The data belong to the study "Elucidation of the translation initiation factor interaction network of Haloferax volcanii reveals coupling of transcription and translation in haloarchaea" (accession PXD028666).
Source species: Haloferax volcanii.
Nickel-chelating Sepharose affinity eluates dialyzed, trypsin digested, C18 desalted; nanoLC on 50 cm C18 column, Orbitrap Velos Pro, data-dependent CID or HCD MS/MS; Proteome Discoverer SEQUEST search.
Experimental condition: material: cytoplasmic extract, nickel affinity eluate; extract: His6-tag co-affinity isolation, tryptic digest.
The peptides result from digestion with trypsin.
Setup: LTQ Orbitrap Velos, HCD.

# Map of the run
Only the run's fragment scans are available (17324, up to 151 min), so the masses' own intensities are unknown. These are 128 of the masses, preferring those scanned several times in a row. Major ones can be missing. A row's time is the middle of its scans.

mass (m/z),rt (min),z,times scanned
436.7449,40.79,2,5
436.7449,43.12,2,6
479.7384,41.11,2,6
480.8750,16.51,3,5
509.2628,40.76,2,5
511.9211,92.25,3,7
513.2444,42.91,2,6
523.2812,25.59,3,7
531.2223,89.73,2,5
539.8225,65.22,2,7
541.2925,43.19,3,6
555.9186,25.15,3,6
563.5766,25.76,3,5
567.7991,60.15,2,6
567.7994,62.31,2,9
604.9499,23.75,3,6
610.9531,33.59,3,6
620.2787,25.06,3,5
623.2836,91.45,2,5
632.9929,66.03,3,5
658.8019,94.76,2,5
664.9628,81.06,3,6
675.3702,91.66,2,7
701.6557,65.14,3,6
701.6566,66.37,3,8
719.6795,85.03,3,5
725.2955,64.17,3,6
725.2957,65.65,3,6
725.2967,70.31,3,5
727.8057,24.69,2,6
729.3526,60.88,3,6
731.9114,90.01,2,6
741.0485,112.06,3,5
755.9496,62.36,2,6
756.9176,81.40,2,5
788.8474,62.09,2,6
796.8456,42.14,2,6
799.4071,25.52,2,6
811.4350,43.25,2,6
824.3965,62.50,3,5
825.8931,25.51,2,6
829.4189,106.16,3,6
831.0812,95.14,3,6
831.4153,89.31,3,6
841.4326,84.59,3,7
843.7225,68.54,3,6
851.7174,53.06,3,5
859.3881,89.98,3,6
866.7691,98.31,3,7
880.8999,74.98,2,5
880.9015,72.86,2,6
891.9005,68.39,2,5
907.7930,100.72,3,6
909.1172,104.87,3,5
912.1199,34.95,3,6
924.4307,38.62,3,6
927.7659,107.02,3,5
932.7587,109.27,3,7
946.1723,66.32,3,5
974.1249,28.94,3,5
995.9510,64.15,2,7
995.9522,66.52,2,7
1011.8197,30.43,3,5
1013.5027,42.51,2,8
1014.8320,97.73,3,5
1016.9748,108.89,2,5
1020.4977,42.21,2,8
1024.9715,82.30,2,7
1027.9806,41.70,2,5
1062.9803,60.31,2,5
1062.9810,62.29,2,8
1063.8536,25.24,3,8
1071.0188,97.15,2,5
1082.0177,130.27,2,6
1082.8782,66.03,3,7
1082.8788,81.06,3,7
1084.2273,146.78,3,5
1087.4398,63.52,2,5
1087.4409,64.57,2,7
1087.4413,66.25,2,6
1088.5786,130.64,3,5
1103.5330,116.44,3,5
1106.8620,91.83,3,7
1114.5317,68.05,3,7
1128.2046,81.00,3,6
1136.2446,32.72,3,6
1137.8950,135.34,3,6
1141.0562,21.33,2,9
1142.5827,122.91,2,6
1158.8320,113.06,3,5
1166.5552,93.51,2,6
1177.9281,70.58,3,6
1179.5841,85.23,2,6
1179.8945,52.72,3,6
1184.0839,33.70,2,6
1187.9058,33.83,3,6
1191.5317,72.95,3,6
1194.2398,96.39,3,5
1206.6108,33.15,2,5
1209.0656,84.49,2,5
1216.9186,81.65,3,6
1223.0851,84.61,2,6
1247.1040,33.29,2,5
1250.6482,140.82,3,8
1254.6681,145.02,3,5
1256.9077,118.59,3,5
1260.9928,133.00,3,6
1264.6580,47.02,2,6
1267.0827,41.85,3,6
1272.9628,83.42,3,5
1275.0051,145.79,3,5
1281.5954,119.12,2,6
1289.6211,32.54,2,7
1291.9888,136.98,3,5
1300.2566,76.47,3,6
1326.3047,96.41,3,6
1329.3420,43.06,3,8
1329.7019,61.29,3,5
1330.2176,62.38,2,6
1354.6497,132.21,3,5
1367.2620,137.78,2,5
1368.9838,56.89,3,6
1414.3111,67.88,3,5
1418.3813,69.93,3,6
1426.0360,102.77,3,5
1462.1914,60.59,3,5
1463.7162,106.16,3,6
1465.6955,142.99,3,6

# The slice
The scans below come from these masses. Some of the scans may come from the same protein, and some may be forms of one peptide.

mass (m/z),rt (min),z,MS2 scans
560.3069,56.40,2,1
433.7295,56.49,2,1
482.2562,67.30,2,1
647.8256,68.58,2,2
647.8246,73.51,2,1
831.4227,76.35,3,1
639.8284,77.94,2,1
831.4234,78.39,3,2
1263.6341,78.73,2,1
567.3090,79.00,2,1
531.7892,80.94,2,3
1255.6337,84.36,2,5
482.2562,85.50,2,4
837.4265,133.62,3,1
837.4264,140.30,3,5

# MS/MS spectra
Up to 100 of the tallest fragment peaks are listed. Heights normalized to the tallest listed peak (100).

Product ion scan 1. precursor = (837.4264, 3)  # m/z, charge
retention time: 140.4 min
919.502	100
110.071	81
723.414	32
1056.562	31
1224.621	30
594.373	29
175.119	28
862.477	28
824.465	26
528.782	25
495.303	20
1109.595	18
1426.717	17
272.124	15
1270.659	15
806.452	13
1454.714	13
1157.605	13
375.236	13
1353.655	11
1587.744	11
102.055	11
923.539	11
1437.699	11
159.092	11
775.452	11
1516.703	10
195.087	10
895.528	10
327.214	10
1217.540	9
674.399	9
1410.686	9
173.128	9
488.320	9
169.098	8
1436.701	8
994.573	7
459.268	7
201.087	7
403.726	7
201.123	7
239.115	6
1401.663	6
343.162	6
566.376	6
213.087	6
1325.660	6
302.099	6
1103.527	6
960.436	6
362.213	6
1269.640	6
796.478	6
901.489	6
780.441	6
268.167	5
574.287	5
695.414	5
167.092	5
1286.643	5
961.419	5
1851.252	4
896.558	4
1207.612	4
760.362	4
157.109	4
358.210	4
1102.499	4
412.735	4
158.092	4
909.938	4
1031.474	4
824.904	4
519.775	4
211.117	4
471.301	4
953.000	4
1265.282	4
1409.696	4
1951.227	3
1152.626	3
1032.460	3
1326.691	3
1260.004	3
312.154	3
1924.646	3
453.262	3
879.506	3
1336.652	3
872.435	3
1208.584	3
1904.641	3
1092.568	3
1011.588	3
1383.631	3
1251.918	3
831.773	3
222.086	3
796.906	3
Peaks accounted for:
* 175.119 = y1+ +R
* 375.236 = y3+ +SL
* 488.320 = y4+ +I
* 674.399 = y5+ +W
* 775.452 = y6+ +T
* 862.477 = y7+ +S
* 919.502 = y8+ +G
* 1056.562 = y9+ +H
* 528.782 = y9++
* 1157.605 = y10+ +T
* 1286.643 = y11+ +E
* 1401.663 = y12+ +D
* 1516.703 = y13+ +D
* 1587.744 = y14+ +A
* 327.214 = b3+ +RVA
* 495.303 = b5+ +PA
* 594.373 = b6+ +V
* 723.414 = b7+ +E
* 362.213 = b7++
* 824.465 = b8+ +T
* 412.735 = b8++
* 923.539 = b9+ +V
* 994.573 = b10+ +A
* 1109.595 = b11+ +D
* 1224.621 = b12+ +D
* 1353.655 = b13+ +E
* 1454.714 = b14+ +T
* 824.904 = b16++ +HG
* 157.109 = y1-H2O+
* 158.092 = y1-NH3+
* 358.210 = y3-NH3+
* 901.489 = y8-H2O+
* 519.775 = y9-H2O++
* 806.452 = b8-H2O+
* 403.726 = b8-H2O++
* 453.262 = b9-H2O++
* 1092.568 = b11-NH3+
* 1207.612 = b12-NH3+
* 1336.652 = b13-NH3+
* 1436.701 = b14-H2O+
* 1437.699 = b14-NH3+
* 909.938 = b18-H2O++
* 1103.527 = b21-NH3++
* 566.376 = a6+
* 1426.717 = a14+
* 167.092 = HG-CO internal
* 169.098 = AP internal
* 173.128 = TV-CO internal
* 195.087 = HG internal
* 201.123 = TV internal
* 211.117 = TH-CO internal
* 239.115 = TH internal
* 268.167 = VAP internal
* 302.099 = ADD internal
* 102.055 = Imm-E
* 110.071 = Imm-H
* 159.092 = Imm-W
Interpretation: RVAPAVETVADDETHGSTWISLR (prob. 99%)

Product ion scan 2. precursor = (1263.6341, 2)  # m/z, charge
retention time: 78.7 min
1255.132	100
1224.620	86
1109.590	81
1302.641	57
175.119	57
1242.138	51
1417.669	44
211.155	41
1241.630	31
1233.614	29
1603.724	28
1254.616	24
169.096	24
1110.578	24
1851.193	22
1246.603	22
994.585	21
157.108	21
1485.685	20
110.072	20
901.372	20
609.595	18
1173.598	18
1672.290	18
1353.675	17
Peaks accounted for:
* 175.119 = y1+ +R
* 1173.598 = y10+
* 1302.641 = y11+ +E
* 1417.669 = y12+ +D
* 1603.724 = y14+ +AD
* 1109.590 = b11+
* 1224.620 = b12+ +D
* 157.108 = y1-H2O+
* 1254.616 = p-H2O++
* 169.096 = AP internal
* 110.072 = Imm-H
Interpretation: RVAPAVETVADDETHGSTW(ox)ISLR (prob. 35%); else other (prob. 65%)

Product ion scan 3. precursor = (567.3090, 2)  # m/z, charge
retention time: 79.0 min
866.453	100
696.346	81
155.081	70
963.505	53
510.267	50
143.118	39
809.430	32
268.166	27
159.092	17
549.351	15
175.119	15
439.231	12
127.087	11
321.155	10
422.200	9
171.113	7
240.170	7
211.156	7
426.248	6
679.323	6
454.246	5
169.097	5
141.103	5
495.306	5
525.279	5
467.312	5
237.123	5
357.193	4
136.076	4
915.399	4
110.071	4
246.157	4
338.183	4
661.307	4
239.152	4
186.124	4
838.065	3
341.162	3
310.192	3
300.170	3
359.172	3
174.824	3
Peaks accounted for:
* 175.119 = y1+ +R
* 338.183 = y2+ +Y
* 439.231 = y3+ +T
* 510.267 = y4+ +A
* 696.346 = y5+ +W
* 809.430 = y6+ +L
* 866.453 = y7+ +G
* 963.505 = y8+ +P
* 171.113 = b2+ +AV
* 268.166 = b3+ +P
* 321.155 = y2-NH3+
* 422.200 = y3-NH3+
* 679.323 = y5-NH3+
* 143.118 = a2+
* 240.170 = a3+
* 127.087 = PG-CO internal
* 155.081 = PG internal
* 300.170 = LW internal
* 341.162 = WAT-H2O internal
* 357.193 = GLW internal
* 359.172 = WAT internal
* 454.246 = PGLW internal
* 525.279 = PGLWA internal
* 136.076 = Imm-Y
* 159.092 = Imm-W
Interpretation: AVPGLWATYR (prob. 99%)

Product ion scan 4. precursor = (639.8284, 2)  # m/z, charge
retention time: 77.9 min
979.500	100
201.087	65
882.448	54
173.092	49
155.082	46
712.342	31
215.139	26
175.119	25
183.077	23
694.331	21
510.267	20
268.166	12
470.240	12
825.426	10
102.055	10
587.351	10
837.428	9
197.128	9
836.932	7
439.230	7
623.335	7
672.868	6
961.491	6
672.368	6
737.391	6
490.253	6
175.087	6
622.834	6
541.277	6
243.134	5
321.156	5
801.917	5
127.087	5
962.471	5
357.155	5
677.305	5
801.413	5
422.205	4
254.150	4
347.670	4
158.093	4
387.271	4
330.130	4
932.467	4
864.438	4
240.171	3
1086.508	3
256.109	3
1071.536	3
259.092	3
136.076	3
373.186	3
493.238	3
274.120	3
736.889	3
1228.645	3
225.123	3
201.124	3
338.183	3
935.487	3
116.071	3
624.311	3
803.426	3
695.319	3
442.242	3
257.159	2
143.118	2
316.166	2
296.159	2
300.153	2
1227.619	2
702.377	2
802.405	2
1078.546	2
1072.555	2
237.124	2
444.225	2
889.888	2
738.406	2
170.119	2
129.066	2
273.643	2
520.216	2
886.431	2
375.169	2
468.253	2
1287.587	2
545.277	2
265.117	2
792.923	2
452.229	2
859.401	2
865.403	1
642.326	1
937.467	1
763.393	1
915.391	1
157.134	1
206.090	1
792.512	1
Relative to scan 3, this peptide measures about 145.04 Da heavier. The peaks in common include that scan's y1+, y2+, y3+ and y4+.
Peaks accounted for:
* 175.119 = y1+ +R
* 338.183 = y2+ +Y
* 439.230 = y3+ +T
* 510.267 = y4+ +A
* 712.342 = y5+ +W(ox)
* 825.426 = y6+ +L
* 882.448 = y7+ +G
* 979.500 = y8+ +P
* 490.253 = y8++
* 201.087 = b2+ +EA
* 300.153 = b3+ +V
* 158.093 = y1-NH3+
* 321.156 = y2-NH3+
* 422.205 = y3-NH3+
* 493.238 = y4-NH3+
* 694.331 = y5-H2O+
* 695.319 = y5-NH3+
* 347.670 = y5-H2O++
* 864.438 = y7-H2O+
* 961.491 = y8-H2O+
* 962.471 = y8-NH3+
* 183.077 = b2-H2O+
* 102.055 = a1+
* 173.092 = a2+
* 127.087 = PG-CO internal
* 155.082 = PG internal
* 197.128 = VP internal
* 237.124 = TY-CO internal
* 254.150 = VPG internal
* 265.117 = TY internal
* 268.166 = AVP internal
* 274.120 = W(ox)A internal
* 316.166 = LW(ox) internal
* 357.155 = W(ox)AT-H2O internal
* 373.186 = GLW(ox) internal
* 375.169 = W(ox)AT internal
* 444.225 = GLW(ox)A internal
* 470.240 = PGLW(ox) internal
* 541.277 = PGLW(ox)A internal
* 642.326 = PGLW(ox)AT internal
* 136.076 = Imm-Y
Interpretation: EAVPGLW(ox)ATYR (prob. 90%)

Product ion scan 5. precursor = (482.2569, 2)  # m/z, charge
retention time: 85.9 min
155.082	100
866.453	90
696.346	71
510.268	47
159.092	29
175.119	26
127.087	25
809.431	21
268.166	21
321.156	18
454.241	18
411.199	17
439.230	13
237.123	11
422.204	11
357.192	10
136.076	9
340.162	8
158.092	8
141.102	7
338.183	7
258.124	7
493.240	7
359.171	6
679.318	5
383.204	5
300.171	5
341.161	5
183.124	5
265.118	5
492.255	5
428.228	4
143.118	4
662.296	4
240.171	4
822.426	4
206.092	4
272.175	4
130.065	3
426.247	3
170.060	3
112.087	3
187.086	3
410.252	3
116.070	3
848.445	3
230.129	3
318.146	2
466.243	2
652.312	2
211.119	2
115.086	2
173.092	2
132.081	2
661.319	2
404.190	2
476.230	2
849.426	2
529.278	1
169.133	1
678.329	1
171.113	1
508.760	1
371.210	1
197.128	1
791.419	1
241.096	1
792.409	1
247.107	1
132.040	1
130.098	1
Against scan 3, the neutral mass is about 170.10 Da lighter. Shared peaks include that scan's y1+, y2+, y3+, y4+, y5+, y6+ and y7+.
Peaks accounted for:
* 175.119 = y1+ +R
* 338.183 = y2+ +Y
* 439.230 = y3+ +T
* 510.268 = y4+ +A
* 696.346 = y5+ +W
* 809.431 = y6+ +L
* 866.453 = y7+ +G
* 155.082 = b2+ +PG
* 268.166 = b3+ +L
* 454.241 = b4+ +W
* 158.092 = y1-NH3+
* 321.156 = y2-NH3+
* 422.204 = y3-NH3+
* 492.255 = y4-H2O+
* 493.240 = y4-NH3+
* 679.318 = y5-NH3+
* 340.162 = y5-NH3++
* 791.419 = y6-H2O+
* 792.409 = y6-NH3+
* 848.445 = y7-H2O+
* 849.426 = y7-NH3+
* 127.087 = a2+
* 240.171 = a3+
* 143.118 = GL-CO internal
* 171.113 = GL internal
* 173.092 = AT internal
* 230.129 = WA-CO internal
* 237.123 = TY-CO internal
* 247.107 = TY-H2O internal
* 258.124 = WA internal
* 265.118 = TY internal
* 272.175 = LW-CO internal
* 300.171 = LW internal
* 341.161 = WAT-H2O internal
* 357.192 = GLW internal
* 359.171 = WAT internal
* 371.210 = LWA internal
* 428.228 = GLWA internal
* 112.087 = Imm-R-NH3
* 136.076 = Imm-Y
* 159.092 = Imm-W
Interpretation: PGLWATYR (prob. 99%)

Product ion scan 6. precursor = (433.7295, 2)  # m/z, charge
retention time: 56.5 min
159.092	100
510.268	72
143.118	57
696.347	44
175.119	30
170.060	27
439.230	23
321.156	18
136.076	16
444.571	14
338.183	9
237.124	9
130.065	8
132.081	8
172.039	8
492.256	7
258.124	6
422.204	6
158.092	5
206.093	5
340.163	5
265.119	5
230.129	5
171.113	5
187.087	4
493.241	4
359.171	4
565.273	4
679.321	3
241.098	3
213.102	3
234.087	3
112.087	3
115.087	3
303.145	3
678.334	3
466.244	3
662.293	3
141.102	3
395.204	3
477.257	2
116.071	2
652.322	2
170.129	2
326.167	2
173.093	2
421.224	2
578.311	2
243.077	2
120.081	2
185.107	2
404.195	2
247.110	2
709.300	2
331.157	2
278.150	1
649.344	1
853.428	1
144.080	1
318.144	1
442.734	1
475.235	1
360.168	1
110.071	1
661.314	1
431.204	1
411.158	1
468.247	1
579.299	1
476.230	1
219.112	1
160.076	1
Relative to scan 5, this peptide measures about 97.05 Da lighter. Shared peaks include that scan's y1+, y2+, y3+, y4+ and y5+. Moved by the same mass: that scan's b3+ to 171.113 (b2+ here).
Peaks accounted for:
* 175.119 = y1+ +R
* 338.183 = y2+ +Y
* 439.230 = y3+ +T
* 510.268 = y4+ +A
* 696.347 = y5+ +W
* 171.113 = b2+ +GL
* 158.092 = y1-NH3+
* 321.156 = y2-NH3+
* 421.224 = y3-H2O+
* 422.204 = y3-NH3+
* 492.256 = y4-H2O+
* 493.241 = y4-NH3+
* 678.334 = y5-H2O+
* 679.321 = y5-NH3+
* 340.163 = y5-NH3++
* 143.118 = a2+
* 173.093 = AT internal
* 230.129 = WA-CO internal
* 237.124 = TY-CO internal
* 247.110 = TY-H2O internal
* 258.124 = WA internal
* 265.119 = TY internal
* 359.171 = WAT internal
* 112.087 = Imm-R-NH3
* 136.076 = Imm-Y
* 159.092 = Imm-W
Interpretation: GLWATYR (prob. 99%)

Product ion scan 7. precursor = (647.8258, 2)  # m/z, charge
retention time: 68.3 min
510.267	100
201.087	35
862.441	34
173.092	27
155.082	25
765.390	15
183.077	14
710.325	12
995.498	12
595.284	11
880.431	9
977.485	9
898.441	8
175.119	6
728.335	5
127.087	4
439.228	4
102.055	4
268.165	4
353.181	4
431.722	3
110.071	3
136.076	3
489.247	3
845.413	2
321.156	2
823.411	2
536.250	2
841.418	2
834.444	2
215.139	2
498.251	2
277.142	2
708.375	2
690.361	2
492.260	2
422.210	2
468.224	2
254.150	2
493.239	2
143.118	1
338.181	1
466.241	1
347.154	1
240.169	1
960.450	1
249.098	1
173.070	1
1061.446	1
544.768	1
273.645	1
Against scan 4, the neutral mass is about 15.99 Da heavier. Recurring here: that scan's b2+, y1+, y2+, y3+ and y4+. Moved by the same mass, divided by the ion's charge: that scan's y5+ to 728.335, y6+ to 841.418, y7+ to 898.441, y8+ to 995.498, y8++ to 498.251.
Peaks accounted for:
* 175.119 = y1+ +R
* 338.181 = y2+ +Y
* 439.228 = y3+ +T
* 510.267 = y4+ +A
* 728.335 = y5+ +W(diox)
* 841.418 = y6+ +L
* 898.441 = y7+ +G
* 995.498 = y8+ +P
* 498.251 = y8++
* 201.087 = b2+ +EA
* 321.156 = y2-NH3+
* 492.260 = y4-H2O+
* 493.239 = y4-NH3+
* 710.325 = y5-H2O+
* 823.411 = y6-H2O+
* 880.431 = y7-H2O+
* 977.485 = y8-H2O+
* 489.247 = y8-H2O++
* 183.077 = b2-H2O+
* 102.055 = a1+
* 173.092 = a2+
* 127.087 = PG-CO internal
* 155.082 = PG internal
* 254.150 = VPG internal
* 268.165 = AVP internal
* 136.076 = Imm-Y
Interpretation: EAVPGLW(diox)ATYR (prob. 90%)

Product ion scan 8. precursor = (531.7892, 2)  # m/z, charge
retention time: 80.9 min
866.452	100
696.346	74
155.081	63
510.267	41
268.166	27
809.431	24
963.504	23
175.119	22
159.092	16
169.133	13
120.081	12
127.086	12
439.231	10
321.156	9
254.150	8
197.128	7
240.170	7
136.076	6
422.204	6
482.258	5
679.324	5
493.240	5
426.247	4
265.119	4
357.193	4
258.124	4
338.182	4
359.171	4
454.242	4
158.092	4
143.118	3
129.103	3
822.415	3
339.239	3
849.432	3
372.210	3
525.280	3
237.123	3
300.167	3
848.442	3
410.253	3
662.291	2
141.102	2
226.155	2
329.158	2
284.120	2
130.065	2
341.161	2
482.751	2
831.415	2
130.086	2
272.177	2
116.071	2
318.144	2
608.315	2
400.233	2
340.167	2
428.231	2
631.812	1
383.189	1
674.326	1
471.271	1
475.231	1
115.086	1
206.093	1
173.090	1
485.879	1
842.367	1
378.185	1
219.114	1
Compared with scan 3, this peptide measures about 71.04 Da lighter. The peaks in common include scan 3's y1+, y2+, y3+, y4+, y5+, y6+, y7+ and y8+. Moved by the same mass: scan 3's b3+ to 197.128 (b2+ here).
Peaks accounted for:
* 175.119 = y1+ +R
* 338.182 = y2+ +Y
* 439.231 = y3+ +T
* 510.267 = y4+ +A
* 696.346 = y5+ +W
* 809.431 = y6+ +L
* 866.452 = y7+ +G
* 963.504 = y8+ +P
* 482.258 = y8++
* 197.128 = b2+ +VP
* 254.150 = b3+ +G
* 158.092 = y1-NH3+
* 321.156 = y2-NH3+
* 422.204 = y3-NH3+
* 493.240 = y4-NH3+
* 679.324 = y5-NH3+
* 340.167 = y5-NH3++
* 848.442 = y7-H2O+
* 849.432 = y7-NH3+
* 169.133 = a2+
* 226.155 = a3+
* 127.086 = PG-CO internal
* 155.081 = PG internal
* 173.090 = AT internal
* 237.123 = TY-CO internal
* 258.124 = WA internal
* 265.119 = TY internal
* 268.166 = PGL internal
* 341.161 = WAT-H2O internal
* 357.193 = GLW internal
* 359.171 = WAT internal
* 428.231 = GLWA internal
* 454.242 = PGLW internal
* 525.280 = PGLWA internal
* 136.076 = Imm-Y
* 159.092 = Imm-W
Interpretation: VPGLWATYR (prob. 99%)

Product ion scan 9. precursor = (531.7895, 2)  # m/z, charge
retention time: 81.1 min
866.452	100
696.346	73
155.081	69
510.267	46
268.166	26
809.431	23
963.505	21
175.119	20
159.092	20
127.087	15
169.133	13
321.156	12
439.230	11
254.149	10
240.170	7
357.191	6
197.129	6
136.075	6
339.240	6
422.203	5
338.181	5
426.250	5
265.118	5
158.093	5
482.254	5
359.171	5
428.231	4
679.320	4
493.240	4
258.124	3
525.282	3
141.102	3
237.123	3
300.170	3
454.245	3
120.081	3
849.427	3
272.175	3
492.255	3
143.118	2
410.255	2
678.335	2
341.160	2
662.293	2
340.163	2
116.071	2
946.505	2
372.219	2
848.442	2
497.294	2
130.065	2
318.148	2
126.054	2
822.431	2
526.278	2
Same precursor as scan 8 and at about the same time. The peaks in common include that scan's y2+, y3+, y4+, y5+, y6+, y7+, y8+ and y8++.
Peaks accounted for:
* 175.119 = y1+ +R
* 338.181 = y2+ +Y
* 439.230 = y3+ +T
* 510.267 = y4+ +A
* 696.346 = y5+ +W
* 809.431 = y6+ +L
* 866.452 = y7+ +G
* 963.505 = y8+ +P
* 482.254 = y8++
* 197.129 = b2+ +VP
* 254.149 = b3+ +G
* 158.093 = y1-NH3+
* 321.156 = y2-NH3+
* 422.203 = y3-NH3+
* 492.255 = y4-H2O+
* 493.240 = y4-NH3+
* 678.335 = y5-H2O+
* 679.320 = y5-NH3+
* 340.163 = y5-NH3++
* 848.442 = y7-H2O+
* 849.427 = y7-NH3+
* 169.133 = a2+
* 127.087 = PG-CO internal
* 155.081 = PG internal
* 237.123 = TY-CO internal
* 258.124 = WA internal
* 265.118 = TY internal
* 268.166 = PGL internal
* 272.175 = LW-CO internal
* 300.170 = LW internal
* 341.160 = WAT-H2O internal
* 357.191 = GLW internal
* 359.171 = WAT internal
* 428.231 = GLWA internal
* 454.245 = PGLW internal
* 525.282 = PGLWA internal
* 136.075 = Imm-Y
* 159.092 = Imm-W
Interpretation: VPGLWATYR (prob. 99%)

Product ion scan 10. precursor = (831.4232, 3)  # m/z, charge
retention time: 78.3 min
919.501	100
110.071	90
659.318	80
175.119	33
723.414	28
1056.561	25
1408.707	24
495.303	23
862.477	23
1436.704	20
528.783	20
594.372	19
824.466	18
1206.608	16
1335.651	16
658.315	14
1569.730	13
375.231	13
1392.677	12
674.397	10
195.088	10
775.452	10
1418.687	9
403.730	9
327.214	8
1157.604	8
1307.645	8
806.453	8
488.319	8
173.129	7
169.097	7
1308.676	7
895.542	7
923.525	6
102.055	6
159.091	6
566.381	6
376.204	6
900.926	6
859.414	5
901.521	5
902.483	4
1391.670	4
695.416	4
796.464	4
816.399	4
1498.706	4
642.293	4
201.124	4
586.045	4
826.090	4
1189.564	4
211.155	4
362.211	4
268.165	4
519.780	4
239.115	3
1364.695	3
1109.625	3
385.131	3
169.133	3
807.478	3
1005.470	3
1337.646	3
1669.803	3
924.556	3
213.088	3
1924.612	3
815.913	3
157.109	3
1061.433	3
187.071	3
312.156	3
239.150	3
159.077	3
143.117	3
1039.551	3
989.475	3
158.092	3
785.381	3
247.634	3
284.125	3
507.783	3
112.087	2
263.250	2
Peaks accounted for:
* 175.119 = y1+ +R
* 375.231 = y3+ +SL
* 488.319 = y4+ +I
* 674.397 = y5+ +W
* 775.452 = y6+ +T
* 862.477 = y7+ +S
* 919.501 = y8+ +G
* 1056.561 = y9+ +H
* 528.783 = y9++
* 1157.604 = y10+ +T
* 1498.706 = y13+ +D(-h2o)DE
* 1569.730 = y14+ +A
* 327.214 = b3+ +RVA
* 495.303 = b5+ +PA
* 594.372 = b6+ +V
* 723.414 = b7+ +E
* 362.211 = b7++
* 824.466 = b8+ +T
* 923.525 = b9+ +V
* 1206.608 = b12+ +AD(-h2o)D
* 1335.651 = b13+ +E
* 1436.704 = b14+ +T
* 859.414 = b17++ +HGS
* 157.109 = y1-H2O+
* 158.092 = y1-NH3+
* 902.483 = y8-NH3+
* 519.780 = y9-H2O++
* 239.150 = b2-NH3+
* 806.453 = b8-H2O+
* 403.730 = b8-H2O++
* 659.318 = b13-H2O++
* 1418.687 = b14-H2O+
* 900.926 = b18-H2O++
* 566.381 = a6+
* 695.416 = a7+
* 796.464 = a8+
* 895.542 = a9+
* 1408.707 = a14+
* 169.097 = AP internal
* 173.129 = TV-CO internal
* 195.088 = HG internal
* 201.124 = TV internal
* 239.115 = TH internal
* 268.165 = VAP internal
* 102.055 = Imm-E
* 110.071 = Imm-H
* 112.087 = Imm-R-NH3
* 159.091 = Imm-W
Interpretation: RVAPAVETVAD(-h2o)DETHGSTWISLR (prob. 45%); else RVAPAVETVADD(-h2o)ETHGSTWISLR (prob. 45%)

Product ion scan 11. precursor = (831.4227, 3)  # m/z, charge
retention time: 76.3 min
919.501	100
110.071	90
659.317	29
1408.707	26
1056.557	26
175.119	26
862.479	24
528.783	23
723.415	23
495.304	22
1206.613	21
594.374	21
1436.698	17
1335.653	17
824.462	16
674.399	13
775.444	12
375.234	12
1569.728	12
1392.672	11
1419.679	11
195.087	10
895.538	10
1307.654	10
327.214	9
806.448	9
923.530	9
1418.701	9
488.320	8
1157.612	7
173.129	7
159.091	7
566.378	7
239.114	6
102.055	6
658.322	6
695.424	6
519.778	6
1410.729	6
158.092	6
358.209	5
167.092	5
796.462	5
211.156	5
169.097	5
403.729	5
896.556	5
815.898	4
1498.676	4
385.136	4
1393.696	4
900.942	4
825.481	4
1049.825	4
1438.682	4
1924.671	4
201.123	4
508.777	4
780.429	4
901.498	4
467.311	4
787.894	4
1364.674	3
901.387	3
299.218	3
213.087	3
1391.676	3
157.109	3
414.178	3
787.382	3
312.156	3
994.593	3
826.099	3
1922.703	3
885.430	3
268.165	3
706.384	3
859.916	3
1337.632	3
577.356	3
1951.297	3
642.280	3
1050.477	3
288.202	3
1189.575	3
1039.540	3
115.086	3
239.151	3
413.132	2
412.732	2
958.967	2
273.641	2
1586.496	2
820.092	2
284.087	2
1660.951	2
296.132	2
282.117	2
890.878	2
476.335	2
Peaks accounted for:
* 175.119 = y1+ +R
* 288.202 = y2+ +L
* 375.234 = y3+ +S
* 488.320 = y4+ +I
* 674.399 = y5+ +W
* 775.444 = y6+ +T
* 862.479 = y7+ +S
* 919.501 = y8+ +G
* 1056.557 = y9+ +H
* 528.783 = y9++
* 1157.612 = y10+ +T
* 1569.728 = y14+
* 885.430 = y16++ +TV
* 327.214 = b3+ +RVA
* 495.304 = b5+ +PA
* 594.374 = b6+ +V
* 723.415 = b7+ +E
* 824.462 = b8+ +T
* 412.732 = b8++
* 923.530 = b9+ +V
* 1206.613 = b12+ +AD(-h2o)D
* 1335.653 = b13+ +E
* 1436.698 = b14+ +T
* 787.382 = b15++ +H
* 815.898 = b16++ +G
* 157.109 = y1-H2O+
* 158.092 = y1-NH3+
* 358.209 = y3-NH3+
* 1039.540 = y9-NH3+
* 519.778 = y9-H2O++
* 239.151 = b2-NH3+
* 706.384 = b7-NH3+
* 806.448 = b8-H2O+
* 403.729 = b8-H2O++
* 1189.575 = b12-NH3+
* 1418.701 = b14-H2O+
* 1419.679 = b14-NH3+
* 299.218 = a3+
* 467.311 = a5+
* 566.378 = a6+
* 695.424 = a7+
* 796.462 = a8+
* 895.538 = a9+
* 1307.654 = a13+
* 1408.707 = a14+
* 167.092 = HG-CO internal
* 169.097 = AP internal
* 173.129 = TV-CO internal
* 195.087 = HG internal
* 201.123 = TV internal
* 239.114 = TH internal
* 268.165 = VAP internal
* 282.117 = HGS internal
* 284.087 = AD(-h2o)D internal
* 413.132 = AD(-h2o)DE internal
* 102.055 = Imm-E
* 110.071 = Imm-H
* 159.091 = Imm-W
Interpretation: RVAPAVETVAD(-h2o)DETHGSTWISLR (prob. 45%); else RVAPAVETVADD(-h2o)ETHGSTWISLR (prob. 45%)

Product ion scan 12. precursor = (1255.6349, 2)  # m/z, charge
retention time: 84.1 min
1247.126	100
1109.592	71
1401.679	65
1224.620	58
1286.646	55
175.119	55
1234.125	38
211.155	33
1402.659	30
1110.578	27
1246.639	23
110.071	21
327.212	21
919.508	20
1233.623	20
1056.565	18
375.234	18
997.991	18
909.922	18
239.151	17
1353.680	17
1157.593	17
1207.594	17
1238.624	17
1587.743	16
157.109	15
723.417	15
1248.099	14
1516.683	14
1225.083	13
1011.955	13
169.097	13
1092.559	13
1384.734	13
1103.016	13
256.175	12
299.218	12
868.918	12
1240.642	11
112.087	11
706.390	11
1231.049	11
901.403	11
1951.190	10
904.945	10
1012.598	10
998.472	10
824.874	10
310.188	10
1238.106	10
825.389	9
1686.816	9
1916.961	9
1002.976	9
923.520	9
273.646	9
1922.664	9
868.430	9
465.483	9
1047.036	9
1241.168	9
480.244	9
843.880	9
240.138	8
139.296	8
The same neutral mass as scan 1, in a different charge state, but 56 min earlier. The peaks in common include that scan's y3+, y8+, y9+, y10+, y11+, y12+, y13+ and y14+.
Peaks accounted for:
* 175.119 = y1+ +R
* 375.234 = y3+ +SL
* 919.508 = y8+
* 1056.565 = y9+ +H
* 1157.593 = y10+ +T
* 1286.646 = y11+ +E
* 1401.679 = y12+ +D
* 1516.683 = y13+ +D
* 1587.743 = y14+ +A
* 1686.816 = y15+ +V
* 256.175 = b2+ +RV
* 327.212 = b3+ +A
* 723.417 = b7+
* 923.520 = b9+ +TV
* 1109.592 = b11+ +AD
* 1224.620 = b12+ +D
* 1353.680 = b13+ +E
* 868.430 = b17++
* 157.109 = y1-H2O+
* 239.151 = b2-NH3+
* 310.188 = b3-NH3+
* 706.390 = b7-NH3+
* 1092.559 = b11-NH3+
* 1207.594 = b12-NH3+
* 909.922 = b18-H2O++
* 1002.976 = b19-H2O++
* 1103.016 = b21-H2O++
* 299.218 = a3+
* 1246.639 = p-H2O++
* 1247.126 = p-NH3++
* 169.097 = AP internal
* 110.071 = Imm-H
* 112.087 = Imm-R-NH3
Interpretation: RVAPAVETVADDETHGSTWISLR (prob. 99%)

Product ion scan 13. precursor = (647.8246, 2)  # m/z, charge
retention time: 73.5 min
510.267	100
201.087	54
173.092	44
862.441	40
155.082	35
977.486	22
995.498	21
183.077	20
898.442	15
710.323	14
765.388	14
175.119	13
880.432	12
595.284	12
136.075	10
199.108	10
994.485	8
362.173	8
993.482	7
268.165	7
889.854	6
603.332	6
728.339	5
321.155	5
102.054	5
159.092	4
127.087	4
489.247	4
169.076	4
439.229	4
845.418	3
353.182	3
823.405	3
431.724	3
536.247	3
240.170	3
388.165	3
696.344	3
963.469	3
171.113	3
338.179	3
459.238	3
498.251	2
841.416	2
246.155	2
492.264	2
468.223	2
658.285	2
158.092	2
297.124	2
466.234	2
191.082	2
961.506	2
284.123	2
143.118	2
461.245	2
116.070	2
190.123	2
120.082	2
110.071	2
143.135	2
Same precursor as scan 7, but 5 min later. The peaks in common include scan 7's y2+, y3+, y4+, y5+, y6+, y7+, y8+ and y8++.
Peaks accounted for:
* 175.119 = y1+ +R
* 338.179 = y2+ +Y
* 439.229 = y3+ +T
* 510.267 = y4+ +A
* 728.339 = y5+ +W(diox)
* 841.416 = y6+ +L
* 898.442 = y7+ +G
* 995.498 = y8+ +P
* 498.251 = y8++
* 201.087 = b2+ +EA
* 158.092 = y1-NH3+
* 321.155 = y2-NH3+
* 492.264 = y4-H2O+
* 710.323 = y5-H2O+
* 823.405 = y6-H2O+
* 880.432 = y7-H2O+
* 977.486 = y8-H2O+
* 489.247 = y8-H2O++
* 183.077 = b2-H2O+
* 102.054 = a1+
* 173.092 = a2+
* 127.087 = PG-CO internal
* 143.118 = AV-CO internal
* 155.082 = PG internal
* 171.113 = AV internal
* 268.165 = AVP internal
* 136.075 = Imm-Y
* 159.092 = Imm-W
Interpretation: EAVPGLW(diox)ATYR (prob. 90%)

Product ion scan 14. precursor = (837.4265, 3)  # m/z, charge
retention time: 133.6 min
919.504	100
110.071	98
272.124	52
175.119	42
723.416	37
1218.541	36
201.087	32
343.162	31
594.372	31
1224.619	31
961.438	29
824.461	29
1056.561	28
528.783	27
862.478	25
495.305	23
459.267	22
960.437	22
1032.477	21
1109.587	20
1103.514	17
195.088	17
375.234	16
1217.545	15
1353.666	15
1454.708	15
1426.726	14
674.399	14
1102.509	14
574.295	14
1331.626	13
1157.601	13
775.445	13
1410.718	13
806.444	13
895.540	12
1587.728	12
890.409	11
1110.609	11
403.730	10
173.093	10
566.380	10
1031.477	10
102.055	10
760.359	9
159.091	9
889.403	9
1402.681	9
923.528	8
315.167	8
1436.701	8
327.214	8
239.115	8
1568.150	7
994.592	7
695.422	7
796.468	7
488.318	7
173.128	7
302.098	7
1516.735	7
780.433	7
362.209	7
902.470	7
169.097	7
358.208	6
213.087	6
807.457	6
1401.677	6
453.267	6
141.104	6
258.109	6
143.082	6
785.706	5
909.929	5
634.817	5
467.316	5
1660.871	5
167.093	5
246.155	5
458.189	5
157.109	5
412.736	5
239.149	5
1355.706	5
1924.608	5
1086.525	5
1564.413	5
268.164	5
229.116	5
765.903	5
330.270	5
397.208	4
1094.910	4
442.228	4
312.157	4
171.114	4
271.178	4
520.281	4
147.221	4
Same precursor as scan 1, but 7 min earlier. Shared peaks include scan 1's y6+, y7+, y8+, y9+, y9++, y10+, y12+ and y14+.
Peaks accounted for:
* 175.119 = y1+ +R
* 375.234 = y3+ +SL
* 488.318 = y4+ +I
* 674.399 = y5+ +W
* 775.445 = y6+ +T
* 862.478 = y7+ +S
* 919.504 = y8+ +G
* 1056.561 = y9+ +H
* 528.783 = y9++
* 1157.601 = y10+ +T
* 1401.677 = y12+ +DE
* 1587.728 = y14+ +AD
* 327.214 = b3+ +RVA
* 495.305 = b5+ +PA
* 594.372 = b6+ +V
* 723.416 = b7+ +E
* 362.209 = b7++
* 824.461 = b8+ +T
* 412.736 = b8++
* 923.528 = b9+ +V
* 1109.587 = b11+ +AD
* 1224.619 = b12+ +D
* 1353.666 = b13+ +E
* 1454.708 = b14+ +T
* 157.109 = y1-H2O+
* 271.178 = y2-NH3+
* 358.208 = y3-NH3+
* 902.470 = y8-NH3+
* 634.817 = y11-H2O++
* 239.149 = b2-NH3+
* 806.444 = b8-H2O+
* 403.730 = b8-H2O++
* 453.267 = b9-H2O++
* 1436.701 = b14-H2O+
* 909.929 = b18-H2O++
* 1103.514 = b21-NH3++
* 566.380 = a6+
* 695.422 = a7+
* 796.468 = a8+
* 895.540 = a9+
* 141.104 = AP-CO internal
* 167.093 = HG-CO internal
* 169.097 = AP internal
* 171.114 = VA internal
* 195.088 = HG internal
* 229.116 = VE internal
* 239.115 = TH internal
* 268.164 = VAP internal
* 302.098 = ADD internal
* 397.208 = PAVE internal
* 102.055 = Imm-E
* 110.071 = Imm-H
* 159.091 = Imm-W
* 1402.681 = y12+ M+1
Interpretation: RVAPAVETVADDETHGSTWISLR (prob. 99%)

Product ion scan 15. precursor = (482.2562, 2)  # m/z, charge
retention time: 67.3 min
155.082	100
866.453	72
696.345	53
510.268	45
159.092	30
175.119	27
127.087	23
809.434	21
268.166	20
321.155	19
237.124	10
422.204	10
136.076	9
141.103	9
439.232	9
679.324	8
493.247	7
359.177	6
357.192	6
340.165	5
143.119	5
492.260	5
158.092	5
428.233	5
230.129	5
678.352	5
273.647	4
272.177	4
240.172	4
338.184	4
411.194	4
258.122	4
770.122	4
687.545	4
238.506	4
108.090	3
The same precursor as scan 5, but 19 min earlier. Shared peaks include scan 5's b3+, y1+, y2+, y3+, y4+, y5+, y6+ and y7+.
Peaks accounted for:
* 175.119 = y1+ +R
* 338.184 = y2+ +Y
* 439.232 = y3+ +T
* 510.268 = y4+ +A
* 696.345 = y5+ +W
* 809.434 = y6+ +L
* 866.453 = y7+ +G
* 155.082 = b2+ +PG
* 268.166 = b3+ +L
* 158.092 = y1-NH3+
* 321.155 = y2-NH3+
* 422.204 = y3-NH3+
* 492.260 = y4-H2O+
* 679.324 = y5-NH3+
* 340.165 = y5-NH3++
* 127.087 = a2+
* 240.172 = a3+
* 230.129 = WA-CO internal
* 258.122 = WA internal
* 357.192 = GLW internal
* 428.233 = GLWA internal
* 136.076 = Imm-Y
* 159.092 = Imm-W
Interpretation: PGLWATYR (prob. 99%)

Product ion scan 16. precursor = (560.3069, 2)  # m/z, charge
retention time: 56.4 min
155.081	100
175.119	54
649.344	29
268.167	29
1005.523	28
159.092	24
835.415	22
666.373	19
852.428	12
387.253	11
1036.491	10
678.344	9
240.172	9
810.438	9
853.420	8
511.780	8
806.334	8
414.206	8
Against scan 5, the neutral mass is about 156.10 Da heavier. Shared peaks include that scan's b2+, b3+ and y1+. Moved by the same mass: scan 5's y4+ to 666.373 (y5+ here).
Peaks accounted for:
* 175.119 = y1+ +R
* 666.373 = y5+
* 511.780 = y8++ +GLW
* 155.081 = b2+ +PG
* 268.167 = b3+ +L
* 649.344 = y5-NH3+
* 835.415 = y6-NH3+
* 1005.523 = y8-NH3+
* 240.172 = a3+
* 159.092 = Imm-W
Interpretation: PGLWATYRR (prob. 99%)

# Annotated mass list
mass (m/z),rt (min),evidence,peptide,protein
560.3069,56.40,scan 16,PGLWATYRR,NUDIX domain-containing protein (A0A8T5C3S2)
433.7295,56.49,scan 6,GLWATYR,NUDIX domain-containing protein (A0A8T5C3S2)
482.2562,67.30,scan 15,PGLWATYR,NUDIX domain-containing protein (A0A8T5C3S2)
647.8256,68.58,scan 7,EAVPGLW(diox)ATYR,NUDIX domain-containing protein (A0A8T5C3S2)
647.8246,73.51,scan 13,EAVPGLW(diox)ATYR,NUDIX domain-containing protein (A0A8T5C3S2)
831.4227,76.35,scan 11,RVAPAVETVAD(-h2o)DETHGSTWISLR (site uncertain),NUDIX domain-containing protein (A0A8T5C3S2)
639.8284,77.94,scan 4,EAVPGLW(ox)ATYR,NUDIX domain-containing protein (A0A8T5C3S2)
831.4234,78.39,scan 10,RVAPAVETVAD(-h2o)DETHGSTWISLR (site uncertain),NUDIX domain-containing protein (A0A8T5C3S2)
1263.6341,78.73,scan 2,RVAPAVETVADDETHGSTW(ox)ISLR (only a guess),"NUDIX domain-containing protein (A0A8T5C3S2), if the peptide is right"
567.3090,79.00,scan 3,AVPGLWATYR,NUDIX domain-containing protein (A0A8T5C3S2)
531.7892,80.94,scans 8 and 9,VPGLWATYR,NUDIX domain-containing protein (A0A8T5C3S2)
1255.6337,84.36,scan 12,RVAPAVETVADDETHGSTWISLR,NUDIX domain-containing protein (A0A8T5C3S2)
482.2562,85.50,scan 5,PGLWATYR,NUDIX domain-containing protein (A0A8T5C3S2)
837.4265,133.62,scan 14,RVAPAVETVADDETHGSTWISLR,NUDIX domain-containing protein (A0A8T5C3S2)
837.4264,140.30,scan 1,RVAPAVETVADDETHGSTWISLR,NUDIX domain-containing protein (A0A8T5C3S2)

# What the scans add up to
- Scans 1, 3, 4, 5, 6, 7, 8, 9, 10, 11, 12, 13, 14, 15 and 16: 7 peptides of NUDIX domain-containing protein (JK351_12485, A0A8T5C3S2). These scans cover residues 117-150 of its 413 residues. Scan 2 may belong here too.